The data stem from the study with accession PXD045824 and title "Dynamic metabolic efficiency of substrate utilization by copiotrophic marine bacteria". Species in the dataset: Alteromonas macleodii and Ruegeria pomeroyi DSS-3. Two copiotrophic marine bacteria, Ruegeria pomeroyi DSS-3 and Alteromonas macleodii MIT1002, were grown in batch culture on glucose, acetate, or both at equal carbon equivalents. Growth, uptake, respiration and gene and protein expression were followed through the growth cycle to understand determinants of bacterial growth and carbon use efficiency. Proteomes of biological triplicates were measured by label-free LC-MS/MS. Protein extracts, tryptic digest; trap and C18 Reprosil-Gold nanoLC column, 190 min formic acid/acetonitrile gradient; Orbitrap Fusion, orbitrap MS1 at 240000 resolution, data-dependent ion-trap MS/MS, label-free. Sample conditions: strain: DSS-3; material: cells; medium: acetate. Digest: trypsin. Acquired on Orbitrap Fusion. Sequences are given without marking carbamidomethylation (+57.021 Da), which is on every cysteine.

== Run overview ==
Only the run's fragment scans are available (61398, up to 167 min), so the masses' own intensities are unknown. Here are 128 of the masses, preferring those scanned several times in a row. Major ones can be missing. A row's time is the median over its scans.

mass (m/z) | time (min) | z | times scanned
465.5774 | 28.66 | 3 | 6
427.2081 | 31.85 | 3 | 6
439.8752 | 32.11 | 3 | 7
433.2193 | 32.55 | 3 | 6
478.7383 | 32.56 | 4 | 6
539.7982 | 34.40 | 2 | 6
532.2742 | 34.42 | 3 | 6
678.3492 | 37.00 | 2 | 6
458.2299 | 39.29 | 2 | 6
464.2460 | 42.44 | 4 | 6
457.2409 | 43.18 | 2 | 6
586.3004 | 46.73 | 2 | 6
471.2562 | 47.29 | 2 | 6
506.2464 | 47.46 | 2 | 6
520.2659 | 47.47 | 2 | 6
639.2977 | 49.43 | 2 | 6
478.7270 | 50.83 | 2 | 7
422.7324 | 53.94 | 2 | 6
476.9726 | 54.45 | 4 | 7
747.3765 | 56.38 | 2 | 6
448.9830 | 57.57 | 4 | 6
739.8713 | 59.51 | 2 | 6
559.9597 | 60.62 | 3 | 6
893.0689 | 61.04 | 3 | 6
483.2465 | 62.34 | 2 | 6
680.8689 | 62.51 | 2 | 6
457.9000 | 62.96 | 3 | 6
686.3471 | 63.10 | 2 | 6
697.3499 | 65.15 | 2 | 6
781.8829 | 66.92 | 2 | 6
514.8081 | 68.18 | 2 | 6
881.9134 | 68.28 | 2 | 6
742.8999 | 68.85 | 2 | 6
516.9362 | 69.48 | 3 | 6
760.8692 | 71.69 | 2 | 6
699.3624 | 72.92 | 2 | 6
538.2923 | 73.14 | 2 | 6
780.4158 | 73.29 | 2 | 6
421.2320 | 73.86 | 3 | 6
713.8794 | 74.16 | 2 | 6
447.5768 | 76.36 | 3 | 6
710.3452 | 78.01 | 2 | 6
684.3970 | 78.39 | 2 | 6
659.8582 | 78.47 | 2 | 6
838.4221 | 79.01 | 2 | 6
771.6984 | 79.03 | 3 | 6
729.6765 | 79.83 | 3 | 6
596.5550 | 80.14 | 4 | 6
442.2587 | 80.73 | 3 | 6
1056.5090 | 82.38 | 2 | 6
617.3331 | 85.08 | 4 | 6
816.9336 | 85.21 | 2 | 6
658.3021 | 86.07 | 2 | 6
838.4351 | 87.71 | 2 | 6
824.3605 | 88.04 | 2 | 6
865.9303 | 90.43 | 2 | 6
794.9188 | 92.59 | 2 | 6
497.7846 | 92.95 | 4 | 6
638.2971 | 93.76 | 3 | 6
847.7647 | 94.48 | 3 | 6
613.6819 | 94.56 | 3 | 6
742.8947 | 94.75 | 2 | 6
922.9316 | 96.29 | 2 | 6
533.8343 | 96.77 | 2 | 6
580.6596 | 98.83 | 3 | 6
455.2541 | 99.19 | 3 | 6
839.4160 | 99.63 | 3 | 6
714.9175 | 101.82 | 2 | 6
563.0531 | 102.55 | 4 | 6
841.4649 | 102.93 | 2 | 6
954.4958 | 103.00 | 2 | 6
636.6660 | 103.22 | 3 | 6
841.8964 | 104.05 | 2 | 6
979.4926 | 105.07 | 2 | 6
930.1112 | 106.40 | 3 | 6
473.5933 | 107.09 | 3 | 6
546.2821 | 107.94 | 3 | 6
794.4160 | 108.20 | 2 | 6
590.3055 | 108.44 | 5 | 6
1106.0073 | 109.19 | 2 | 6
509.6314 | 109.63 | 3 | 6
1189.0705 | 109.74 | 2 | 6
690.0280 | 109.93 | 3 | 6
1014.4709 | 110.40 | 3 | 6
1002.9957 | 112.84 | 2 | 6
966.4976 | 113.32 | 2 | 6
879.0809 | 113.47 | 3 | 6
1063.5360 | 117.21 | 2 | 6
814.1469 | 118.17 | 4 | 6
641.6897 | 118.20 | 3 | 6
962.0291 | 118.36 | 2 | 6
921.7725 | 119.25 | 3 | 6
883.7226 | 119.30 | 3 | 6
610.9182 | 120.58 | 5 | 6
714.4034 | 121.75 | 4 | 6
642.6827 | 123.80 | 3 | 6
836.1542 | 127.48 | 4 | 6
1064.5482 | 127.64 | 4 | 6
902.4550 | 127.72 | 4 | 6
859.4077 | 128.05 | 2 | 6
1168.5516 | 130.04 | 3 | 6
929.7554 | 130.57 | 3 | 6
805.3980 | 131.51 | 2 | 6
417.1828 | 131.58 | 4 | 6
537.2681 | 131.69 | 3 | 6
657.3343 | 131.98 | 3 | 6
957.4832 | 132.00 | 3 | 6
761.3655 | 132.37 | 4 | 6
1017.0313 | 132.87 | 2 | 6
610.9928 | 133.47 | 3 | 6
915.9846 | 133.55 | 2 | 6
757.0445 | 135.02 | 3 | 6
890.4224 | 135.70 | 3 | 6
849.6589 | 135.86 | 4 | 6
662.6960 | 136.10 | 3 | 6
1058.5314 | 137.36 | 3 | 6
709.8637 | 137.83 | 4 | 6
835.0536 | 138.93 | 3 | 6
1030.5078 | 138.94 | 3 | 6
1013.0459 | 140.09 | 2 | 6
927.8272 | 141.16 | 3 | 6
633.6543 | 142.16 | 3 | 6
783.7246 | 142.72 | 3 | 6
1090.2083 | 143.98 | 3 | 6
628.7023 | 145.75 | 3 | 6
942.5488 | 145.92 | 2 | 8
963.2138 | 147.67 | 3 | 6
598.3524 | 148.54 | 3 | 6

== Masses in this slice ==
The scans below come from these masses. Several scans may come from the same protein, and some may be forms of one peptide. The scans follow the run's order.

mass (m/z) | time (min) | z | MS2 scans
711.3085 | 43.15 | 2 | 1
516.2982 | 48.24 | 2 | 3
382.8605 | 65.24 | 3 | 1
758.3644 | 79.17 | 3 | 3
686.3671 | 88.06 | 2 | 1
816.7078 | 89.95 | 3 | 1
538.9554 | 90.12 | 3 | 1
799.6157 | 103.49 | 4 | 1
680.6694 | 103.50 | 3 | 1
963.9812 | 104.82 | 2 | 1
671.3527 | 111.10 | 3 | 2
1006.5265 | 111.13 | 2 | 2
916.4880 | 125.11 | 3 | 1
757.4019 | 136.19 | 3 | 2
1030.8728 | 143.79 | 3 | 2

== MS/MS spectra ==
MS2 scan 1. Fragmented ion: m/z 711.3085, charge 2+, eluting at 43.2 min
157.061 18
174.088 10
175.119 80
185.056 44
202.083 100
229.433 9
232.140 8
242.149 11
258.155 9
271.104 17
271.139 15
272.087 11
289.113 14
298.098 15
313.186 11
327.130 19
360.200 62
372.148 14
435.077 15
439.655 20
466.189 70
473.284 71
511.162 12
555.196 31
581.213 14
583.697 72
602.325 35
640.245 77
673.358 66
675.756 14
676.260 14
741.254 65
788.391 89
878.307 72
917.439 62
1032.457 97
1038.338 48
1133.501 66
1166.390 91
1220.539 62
Leading candidate: SNSTDEDAELGQR
Chance of being right: 0.99
Not ruled out: none close
From: DNA-binding protein, putative (SPOA0273, Q5LKV6)
What each peak is: 174.088 a2, 175.119 y1, 185.056 b2-17, 202.083 b2, 271.104 b3-18, 272.087 b3-17, 289.113 b3, 360.200 y3, 372.148 b4-18, 473.284 y4, 602.325 y5, 673.358 y6, 788.391 y7, 917.439 y8, 1032.457 y9, 1133.501 y10, 1220.539 y11
Further peaks fit a co-eluting peptide: AALGACHCDMCR, 2+, precursor 711.28. Ions: 313.186 b4, 466.189 y3, 581.213 y4, 878.307 y6, 1038.338 y7, 1166.390 y9

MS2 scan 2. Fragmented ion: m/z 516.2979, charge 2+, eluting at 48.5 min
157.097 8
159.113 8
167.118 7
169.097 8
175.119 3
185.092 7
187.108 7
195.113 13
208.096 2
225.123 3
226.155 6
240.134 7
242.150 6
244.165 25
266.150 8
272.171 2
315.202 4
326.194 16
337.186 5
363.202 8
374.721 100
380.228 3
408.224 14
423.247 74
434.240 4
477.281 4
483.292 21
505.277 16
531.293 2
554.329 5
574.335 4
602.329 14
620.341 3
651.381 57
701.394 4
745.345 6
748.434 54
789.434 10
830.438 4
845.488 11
Leading candidate: VSPPPAPAAPK
Chance of being right: 0.90
Not ruled out: none close
What each peak is: 157.097 internal SP-28, 159.113 a2, 167.118 internal PP-28, 169.097 b2-18, 185.092 internal SP, 187.108 b2, 195.113 internal PP, 226.155 y2-18, 240.134 internal APA, 242.150 y5^2+, 244.165 y2, 266.150 b3-18, 315.202 y3, 326.194 y7^2+, 337.186 internal PAPA, 363.202 b4-18, 374.721 y8^2+, 408.224 internal PAPAA, 423.247 y9^2+, 434.240 internal PPAPA, 483.292 y5, 505.277 internal PPAPAA, 531.293 b6-18, 554.329 y6, 651.381 y7, 748.434 y8, 845.488 y9

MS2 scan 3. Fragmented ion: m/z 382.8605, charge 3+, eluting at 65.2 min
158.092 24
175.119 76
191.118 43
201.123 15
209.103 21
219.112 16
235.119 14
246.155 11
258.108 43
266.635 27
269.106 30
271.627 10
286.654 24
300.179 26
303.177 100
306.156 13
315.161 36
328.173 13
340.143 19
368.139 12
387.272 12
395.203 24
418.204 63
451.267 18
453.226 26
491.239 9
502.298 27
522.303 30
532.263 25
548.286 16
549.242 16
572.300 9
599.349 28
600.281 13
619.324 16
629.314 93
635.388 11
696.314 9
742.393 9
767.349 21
Leading candidate: FAADLPHGYR
Chance of being right: 0.99
Not ruled out: none close
From: DNA-binding protein, putative (SPO3313, Q5LN99)
What each peak is: 158.092 y1-17, 175.119 y1, 191.118 a2, 219.112 b2, 258.108 internal AAD, 266.635 y4^2+, 315.161 y5^2+, 395.203 y3, 532.263 y4, 629.314 y5, 742.393 y6
Further peaks fit a co-eluting peptide: LMHAFMDGAR, 3+, precursor 383.52. Ions: 246.155 y2, 303.177 y3, 418.204 y4, 453.226 b4, 549.242 y5, 696.314 y6, 767.349 y7

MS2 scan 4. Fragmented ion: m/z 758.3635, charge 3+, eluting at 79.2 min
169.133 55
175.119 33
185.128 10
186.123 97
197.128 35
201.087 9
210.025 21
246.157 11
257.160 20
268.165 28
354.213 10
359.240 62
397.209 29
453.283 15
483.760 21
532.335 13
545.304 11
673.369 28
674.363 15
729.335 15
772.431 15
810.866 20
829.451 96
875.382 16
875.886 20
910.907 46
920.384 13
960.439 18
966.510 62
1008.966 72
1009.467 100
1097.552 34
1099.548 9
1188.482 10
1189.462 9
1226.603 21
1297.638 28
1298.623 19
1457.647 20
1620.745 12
Leading candidate: AGKPVAEYCAEMHGVQADIAR
Chance of being right: 0.99
Not ruled out: none close
From: Methionine--tRNA ligase (metG, Q5LTL1)
What each peak is: 169.133 internal PV-28, 175.119 y1, 185.128 internal IA, 186.123 internal GK, 197.128 internal PV, 201.087 internal AE, 246.157 y2, 257.160 b3, 268.165 internal PVA, 354.213 b4, 359.240 y3, 397.209 internal PVAE, 453.283 b5, 483.760 y9^2+, 545.304 y5, 673.369 y6, 729.335 y13^2+, 772.431 y7, 810.866 y14^2+, 829.451 y8, 875.382 y15^2+, 875.886 y15^2+ isotope, 910.907 y16^2+, 960.439 y17^2+, 966.510 y9, 1008.966 y18^2+, 1009.467 y18^2+ isotope, 1097.552 y10, 1226.603 y11, 1297.638 y12

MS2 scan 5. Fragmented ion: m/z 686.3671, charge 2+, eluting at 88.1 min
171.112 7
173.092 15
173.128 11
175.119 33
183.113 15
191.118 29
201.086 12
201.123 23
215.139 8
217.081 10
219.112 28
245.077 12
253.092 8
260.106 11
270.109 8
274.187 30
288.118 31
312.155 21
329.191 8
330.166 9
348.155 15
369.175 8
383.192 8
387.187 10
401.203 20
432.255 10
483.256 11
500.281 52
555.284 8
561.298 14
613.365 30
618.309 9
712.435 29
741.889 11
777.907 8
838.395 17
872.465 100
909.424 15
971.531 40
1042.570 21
Leading candidate: LSEAVCVIPEVR
Chance of being right: 0.99
Not ruled out: none close
From: Methyltransferase, FkbM family (SPO2020, Q5LRV3)
What each peak is: 171.112 internal AV, 173.092 internal EA-28, 173.128 a2, 175.119 y1, 183.113 b2-18, 201.086 internal EA, 201.123 b2, 217.081 internal SE, 260.106 internal VC, 270.109 internal SEA-18, 274.187 y2, 288.118 internal SEA, 312.155 b3-18, 330.166 b3, 383.192 b4-18, 387.187 internal SEAV, 401.203 b4, 483.256 y4-17, 613.365 y5, 712.435 y6, 971.531 y8, 1042.570 y9
Further peaks fit a co-eluting peptide: AFELAGYGADEVK, 2+, precursor 685.33. Ions: 219.112 b2, 348.155 b3, 618.309 y6, 838.395 y8, 909.424 y9

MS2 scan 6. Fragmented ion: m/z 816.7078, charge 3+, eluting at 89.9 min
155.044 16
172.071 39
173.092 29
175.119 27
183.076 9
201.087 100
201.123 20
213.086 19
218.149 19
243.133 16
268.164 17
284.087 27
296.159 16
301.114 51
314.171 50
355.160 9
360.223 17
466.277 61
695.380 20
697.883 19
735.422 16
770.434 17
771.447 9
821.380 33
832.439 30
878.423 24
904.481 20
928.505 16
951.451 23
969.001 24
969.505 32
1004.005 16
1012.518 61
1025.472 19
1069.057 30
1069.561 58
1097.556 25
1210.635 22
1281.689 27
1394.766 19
Leading candidate: GNEVM(ox)FLCATDEHGTPAELAAAK
Chance of being right: 0.90
Not ruled out: none close
From: Methionine--tRNA ligase (metG, Q5LTL1)
What each peak is: 155.044 b2-17, 172.071 b2, 201.123 y2-17, 218.149 y2, 284.087 b3-17, 301.114 b3, 360.223 y4, 770.434 y8, 821.380 y16^2+, 928.505 y10, 951.451 y18^2+
Further peaks fit a co-eluting peptide: EAILSENEAVLALQHHTQPPPR, 3+, precursor 817.43. Ions: 175.119 y1, 201.087 b2, 314.171 b3, 466.277 y4, 695.380 y6, 832.439 y7, 1097.556 y9, 1210.635 y10, 1394.766 y12

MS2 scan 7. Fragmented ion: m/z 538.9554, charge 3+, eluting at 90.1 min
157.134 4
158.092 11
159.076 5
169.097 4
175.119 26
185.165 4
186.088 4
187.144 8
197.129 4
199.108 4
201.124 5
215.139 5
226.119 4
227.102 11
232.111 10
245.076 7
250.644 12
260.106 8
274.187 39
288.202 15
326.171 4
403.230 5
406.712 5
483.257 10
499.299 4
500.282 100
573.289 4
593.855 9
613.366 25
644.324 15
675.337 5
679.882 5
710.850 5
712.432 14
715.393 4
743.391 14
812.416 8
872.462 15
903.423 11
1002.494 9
Against scan 5, this peptide measures about 243.12 Da heavier. Shared peaks include that scan's y1, y2, y5 and y6. Moved by the same mass: scan 5's b3 to 573.289 (b5 here), b4 to 644.324 (b6 here).
Leading candidate: DKLSEAVCVIPEVR
Chance of being right: 0.99
Not ruled out: none close
From: Methyltransferase, FkbM family (SPO2020, Q5LRV3)
What each peak is: 158.092 y1-17, 175.119 y1, 201.124 internal LS, 226.119 b2-18, 227.102 b2-17, 232.111 internal VC-28, 250.644 y4^2+, 260.106 internal VC, 274.187 y2, 326.171 internal PEV, 403.230 y3, 483.257 y4-17, 500.282 y4, 573.289 b5, 613.366 y5, 644.324 b6, 712.432 y6, 715.393 a7, 743.391 b7, 872.462 y7, 903.423 b8, 1002.494 b9

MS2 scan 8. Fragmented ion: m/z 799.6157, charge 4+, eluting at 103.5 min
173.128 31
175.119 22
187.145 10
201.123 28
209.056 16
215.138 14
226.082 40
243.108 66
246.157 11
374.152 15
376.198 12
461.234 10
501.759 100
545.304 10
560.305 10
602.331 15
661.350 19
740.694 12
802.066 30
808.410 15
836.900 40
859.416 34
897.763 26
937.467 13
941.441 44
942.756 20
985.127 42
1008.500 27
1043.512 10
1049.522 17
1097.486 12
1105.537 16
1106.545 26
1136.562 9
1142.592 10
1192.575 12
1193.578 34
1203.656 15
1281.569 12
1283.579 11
Leading candidate: NQMMDGDAIYIRDPETVEDWRDEQLR
Chance of being right: 0.90
Not ruled out: none close
From: Methyltransferase, FkbM family (SPO2020, Q5LRV3)
What each peak is: 175.119 y1, 226.082 b2-17, 243.108 b2, 374.152 b3, 501.759 y7^2+, 545.304 y4, 740.694 y17^3+, 802.066 y19^3+, 836.900 y13^2+, 859.416 y21^3+, 897.763 y22^3+, 941.441 y23^3+, 985.127 y24^3+
Further peaks fit a co-eluting peptide: TVVADEELENYQAEFTVDQAK, 3+, precursor 800.38. Ions: 201.123 b2, 461.234 y4, 560.305 y5, 661.350 y6, 937.467 y8, 1008.500 y9, 1136.562 y10

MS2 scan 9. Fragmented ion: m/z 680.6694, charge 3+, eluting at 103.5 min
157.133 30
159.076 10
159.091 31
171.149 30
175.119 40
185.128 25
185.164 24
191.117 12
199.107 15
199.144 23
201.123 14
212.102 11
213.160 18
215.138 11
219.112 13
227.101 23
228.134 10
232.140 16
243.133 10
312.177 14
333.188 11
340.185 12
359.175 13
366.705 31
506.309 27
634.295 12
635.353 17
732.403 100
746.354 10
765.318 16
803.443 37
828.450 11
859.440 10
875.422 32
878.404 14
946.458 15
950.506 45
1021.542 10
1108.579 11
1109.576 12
Leading candidate: VVCATGNGTASAFAPEIFAR at M+1
Chance of being right: 0.90
Not ruled out: none close
From: Phosphomannomutase/phosphoglucomutase (algC, Q5LUV6)
What each peak is: 159.076 internal TG, 171.149 a2, 175.119 y1, 191.117 internal AF-28, 199.107 internal PE-28, 199.144 b2, 215.138 internal EI-28, 219.112 internal AF, 227.101 internal PE, 243.133 internal EI, 340.185 internal PEI, 359.175 b3, 366.705 y6^2+, 506.309 y4, 635.353 y5, 732.403 y6, 803.443 y7, 950.506 y8, 1021.542 y9, 1108.579 y10, 1109.576 y10 isotope

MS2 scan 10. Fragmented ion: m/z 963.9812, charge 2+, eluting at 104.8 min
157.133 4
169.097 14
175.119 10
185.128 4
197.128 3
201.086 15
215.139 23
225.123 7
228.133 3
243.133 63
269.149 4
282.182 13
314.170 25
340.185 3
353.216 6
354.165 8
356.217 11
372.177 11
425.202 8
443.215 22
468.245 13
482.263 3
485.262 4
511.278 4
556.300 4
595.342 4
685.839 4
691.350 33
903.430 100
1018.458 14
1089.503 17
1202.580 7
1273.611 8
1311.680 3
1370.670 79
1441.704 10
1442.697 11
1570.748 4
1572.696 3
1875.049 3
Leading candidate: no confident match
Some peaks fit a peptide that may have been co-isolated: IEIEAPALADPDTGTAWR, 2+, precursor 963.48. Ions: 175.119 y1, 243.133 b2, 356.217 b3, 485.262 b4, 556.300 b5, 691.350 y6, 903.430 y8, 1018.458 y9, 1089.503 y10, 1202.580 y11, 1273.611 y12, 1370.670 y13, 1441.704 y14, 1570.748 y15

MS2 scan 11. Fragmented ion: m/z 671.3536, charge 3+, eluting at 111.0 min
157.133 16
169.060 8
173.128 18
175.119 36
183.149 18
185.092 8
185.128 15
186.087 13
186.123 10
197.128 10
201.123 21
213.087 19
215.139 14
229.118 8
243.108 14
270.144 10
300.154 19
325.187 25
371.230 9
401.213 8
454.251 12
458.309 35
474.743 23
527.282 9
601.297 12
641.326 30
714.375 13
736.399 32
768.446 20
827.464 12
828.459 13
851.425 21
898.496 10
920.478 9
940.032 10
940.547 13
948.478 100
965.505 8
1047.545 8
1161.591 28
Leading candidate: IADVGANPINVPDYDGLLR
Chance of being right: 0.99
Not ruled out: none close
From: Methyltransferase, FkbM family (SPO2020, Q5LRV3)
What each peak is: 157.133 a2, 175.119 y1, 185.092 internal PD-28, 185.128 b2, 186.087 internal AN, 197.128 internal VP, 213.087 internal PD, 243.108 internal GAN, 300.154 b3, 325.187 internal NPI, 458.309 y4, 474.743 y8^2+, 527.282 b6, 641.326 b7, 736.399 y6, 851.425 y7, 948.478 y8, 965.505 b10, 1047.545 y9, 1161.591 y10
Further peaks fit a co-eluting peptide: LSSLLLLAEPER, 2+, precursor 670.89. Ions: 201.123 b2, 401.213 y3, 601.297 y5, 714.375 y6, 827.464 y7, 940.547 y8

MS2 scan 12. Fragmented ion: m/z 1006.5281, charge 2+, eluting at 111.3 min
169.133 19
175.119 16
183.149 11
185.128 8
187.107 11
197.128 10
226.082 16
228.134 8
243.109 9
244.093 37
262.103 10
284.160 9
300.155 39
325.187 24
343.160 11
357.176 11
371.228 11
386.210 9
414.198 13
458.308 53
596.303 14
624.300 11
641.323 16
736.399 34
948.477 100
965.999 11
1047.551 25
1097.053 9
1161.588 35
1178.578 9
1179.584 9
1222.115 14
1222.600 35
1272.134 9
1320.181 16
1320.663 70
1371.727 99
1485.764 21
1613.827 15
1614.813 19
The same neutral mass as scan 11, in a different charge state and at about the same time. Shared peaks include scan 11's b3, b7, y1, y4, y6, y8, y9 and y10.
Leading candidate: IADVGANPINVPDYDGLLR
Chance of being right: 0.99
Not ruled out: none close
From: Methyltransferase, FkbM family (SPO2020, Q5LRV3)
What each peak is: 169.133 internal VP-28, 175.119 y1, 185.128 b2, 197.128 internal VP, 228.134 internal IN, 243.109 internal GAN, 300.155 b3, 325.187 internal NPI, 343.160 internal ADVG, 458.308 y4, 624.300 b7-17, 641.323 b7, 736.399 y6, 948.477 y8, 1047.551 y9, 1161.588 y10, 1371.727 y12, 1485.764 y13, 1613.827 y15

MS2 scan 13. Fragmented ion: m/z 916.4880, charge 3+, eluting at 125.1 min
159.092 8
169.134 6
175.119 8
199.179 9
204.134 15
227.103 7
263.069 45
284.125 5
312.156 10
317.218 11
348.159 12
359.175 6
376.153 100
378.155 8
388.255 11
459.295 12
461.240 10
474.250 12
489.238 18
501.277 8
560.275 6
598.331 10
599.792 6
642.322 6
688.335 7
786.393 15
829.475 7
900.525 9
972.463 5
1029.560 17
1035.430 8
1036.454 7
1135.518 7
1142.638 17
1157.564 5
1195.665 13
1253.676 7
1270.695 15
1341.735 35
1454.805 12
Leading candidate: SKPEEGLWMVQAPVPEIGPDDVLIK
Chance of being right: 0.60
Not ruled out: none close
From: L-threonine 3-dehydrogenase (tdh, Q5LN53), if the peptide is right
What each peak is: 159.092 W immonium, 598.331 y11^2+, 1157.564 b10, 1195.665 y11

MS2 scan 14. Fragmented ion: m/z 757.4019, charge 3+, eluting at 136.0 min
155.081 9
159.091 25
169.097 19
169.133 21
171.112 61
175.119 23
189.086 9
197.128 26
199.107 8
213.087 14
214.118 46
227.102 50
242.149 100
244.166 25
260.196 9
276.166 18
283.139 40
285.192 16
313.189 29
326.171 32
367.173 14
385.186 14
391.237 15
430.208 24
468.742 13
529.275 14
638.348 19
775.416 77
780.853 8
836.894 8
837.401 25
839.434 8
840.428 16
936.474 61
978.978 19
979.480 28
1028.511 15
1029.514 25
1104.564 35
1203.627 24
Leading candidate: GLAAPEVPGQFVDTLPTWMLK
Chance of being right: 0.90
Not ruled out: none close
From: Methyltransferase, FkbM family (SPO2020, Q5LRV3)
What each peak is: 159.091 W immonium, 171.112 b2, 242.149 b3, 260.196 y2, 283.139 internal PGQ, 285.192 a4, 313.189 b4, 326.171 internal PEV, 367.173 internal PTW-18, 385.186 internal PTW, 391.237 y3, 430.208 internal PGQF, 529.275 internal PGQFV, 638.348 b7, 775.416 y6, 1104.564 y9

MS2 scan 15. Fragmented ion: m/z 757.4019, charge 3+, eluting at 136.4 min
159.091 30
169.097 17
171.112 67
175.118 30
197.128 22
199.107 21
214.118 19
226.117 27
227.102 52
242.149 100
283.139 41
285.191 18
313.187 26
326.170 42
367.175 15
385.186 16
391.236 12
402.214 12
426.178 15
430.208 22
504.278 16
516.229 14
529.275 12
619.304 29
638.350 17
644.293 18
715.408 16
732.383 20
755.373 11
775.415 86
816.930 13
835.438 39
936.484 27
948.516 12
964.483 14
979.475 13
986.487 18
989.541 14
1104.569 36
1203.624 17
Same precursor as scan 14 and at about the same time. Recurring here: that scan's b2, b3, b4, b7, y3, y6 and y9.
Leading candidate: GLAAPEVPGQFVDTLPTWMLK
Chance of being right: 0.90
Not ruled out: none close
From: Methyltransferase, FkbM family (SPO2020, Q5LRV3)
What each peak is: 159.091 W immonium, 171.112 b2, 242.149 b3, 283.139 internal PGQ, 285.191 a4, 313.187 b4, 326.170 internal PEV, 367.175 internal PTW-18, 385.186 internal PTW, 391.236 y3, 430.208 internal PGQF, 516.229 internal PTWM, 529.275 internal PGQFV, 638.350 b7, 775.415 y6, 816.930 y14^2+, 989.541 y8, 1104.569 y9

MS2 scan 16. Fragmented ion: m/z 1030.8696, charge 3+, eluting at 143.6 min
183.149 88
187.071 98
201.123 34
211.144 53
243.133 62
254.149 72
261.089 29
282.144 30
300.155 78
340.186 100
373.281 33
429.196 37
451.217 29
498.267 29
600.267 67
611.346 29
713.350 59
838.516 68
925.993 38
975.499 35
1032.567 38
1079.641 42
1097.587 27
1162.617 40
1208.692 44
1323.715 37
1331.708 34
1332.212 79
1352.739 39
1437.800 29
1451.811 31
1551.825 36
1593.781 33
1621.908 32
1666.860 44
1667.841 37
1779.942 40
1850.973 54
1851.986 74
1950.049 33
Leading candidate: EGIEPIEMELVALDDLDEGALPRPDLLK
Chance of being right: 0.90
Not ruled out: none close
From: Methyltransferase, FkbM family (SPO2020, Q5LRV3)
What each peak is: 187.071 b2, 282.144 b3-18, 300.155 b3, 340.186 internal IEP, 373.281 y3, 429.196 b4, 600.267 internal PIEME, 713.350 internal PIEMEL, 838.516 y7, 925.993 y17^2+, 1079.641 y10, 1208.692 y11, 1323.715 y12, 1331.708 y24^2+, 1332.212 y24^2+ isotope, 1551.825 y14, 1666.860 y15, 1779.942 y16, 1850.973 y17, 1851.986 y17 isotope, 1950.049 y18

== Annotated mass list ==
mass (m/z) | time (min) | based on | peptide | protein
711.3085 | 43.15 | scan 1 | SNSTDEDAELGQR | DNA-binding protein, putative (Q5LKV6)
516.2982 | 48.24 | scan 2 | VSPPPAPAAPK | -
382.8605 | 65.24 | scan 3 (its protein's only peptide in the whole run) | FAADLPHGYR | DNA-binding protein, putative (Q5LN99) (rests on one peptide)
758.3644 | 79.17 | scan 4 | AGKPVAEYCAEMHGVQADIAR | metG
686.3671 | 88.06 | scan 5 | LSEAVCVIPEVR | Methyltransferase, FkbM family (Q5LRV3)
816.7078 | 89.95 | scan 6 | GNEVM(ox)FLCATDEHGTPAELAAAK | metG
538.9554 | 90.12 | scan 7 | DKLSEAVCVIPEVR | Methyltransferase, FkbM family (Q5LRV3)
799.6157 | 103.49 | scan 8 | NQMMDGDAIYIRDPETVEDWRDEQLR | Methyltransferase, FkbM family (Q5LRV3)
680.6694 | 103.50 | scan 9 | VVCATGNGTASAFAPEIFAR at M+1 | algC
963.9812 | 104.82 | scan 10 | unknown | -
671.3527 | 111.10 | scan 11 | IADVGANPINVPDYDGLLR | Methyltransferase, FkbM family (Q5LRV3)
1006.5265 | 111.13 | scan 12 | IADVGANPINVPDYDGLLR | Methyltransferase, FkbM family (Q5LRV3)
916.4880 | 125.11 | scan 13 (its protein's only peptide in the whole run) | SKPEEGLWMVQAPVPEIGPDDVLIK (uncertain) | tdh, if the peptide is right (rests on one peptide)
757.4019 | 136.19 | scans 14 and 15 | GLAAPEVPGQFVDTLPTWMLK | Methyltransferase, FkbM family (Q5LRV3)
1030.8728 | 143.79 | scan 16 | EGIEPIEMELVALDDLDEGALPRPDLLK | Methyltransferase, FkbM family (Q5LRV3)

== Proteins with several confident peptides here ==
- Scans 4 and 6: 2 peptides of Methionine--tRNA ligase (metG, Q5LTL1). These scans cover residues 40-83 of its 572 residues.
- Scans 5, 7, 8, 11, 12, 14, 15 and 16: 6 peptides of Methyltransferase, FkbM family (SPO2020, Q5LRV3). These scans cover residues 38-56, 128-155, 171-184, 235-260 and 287-307 of its 309 residues.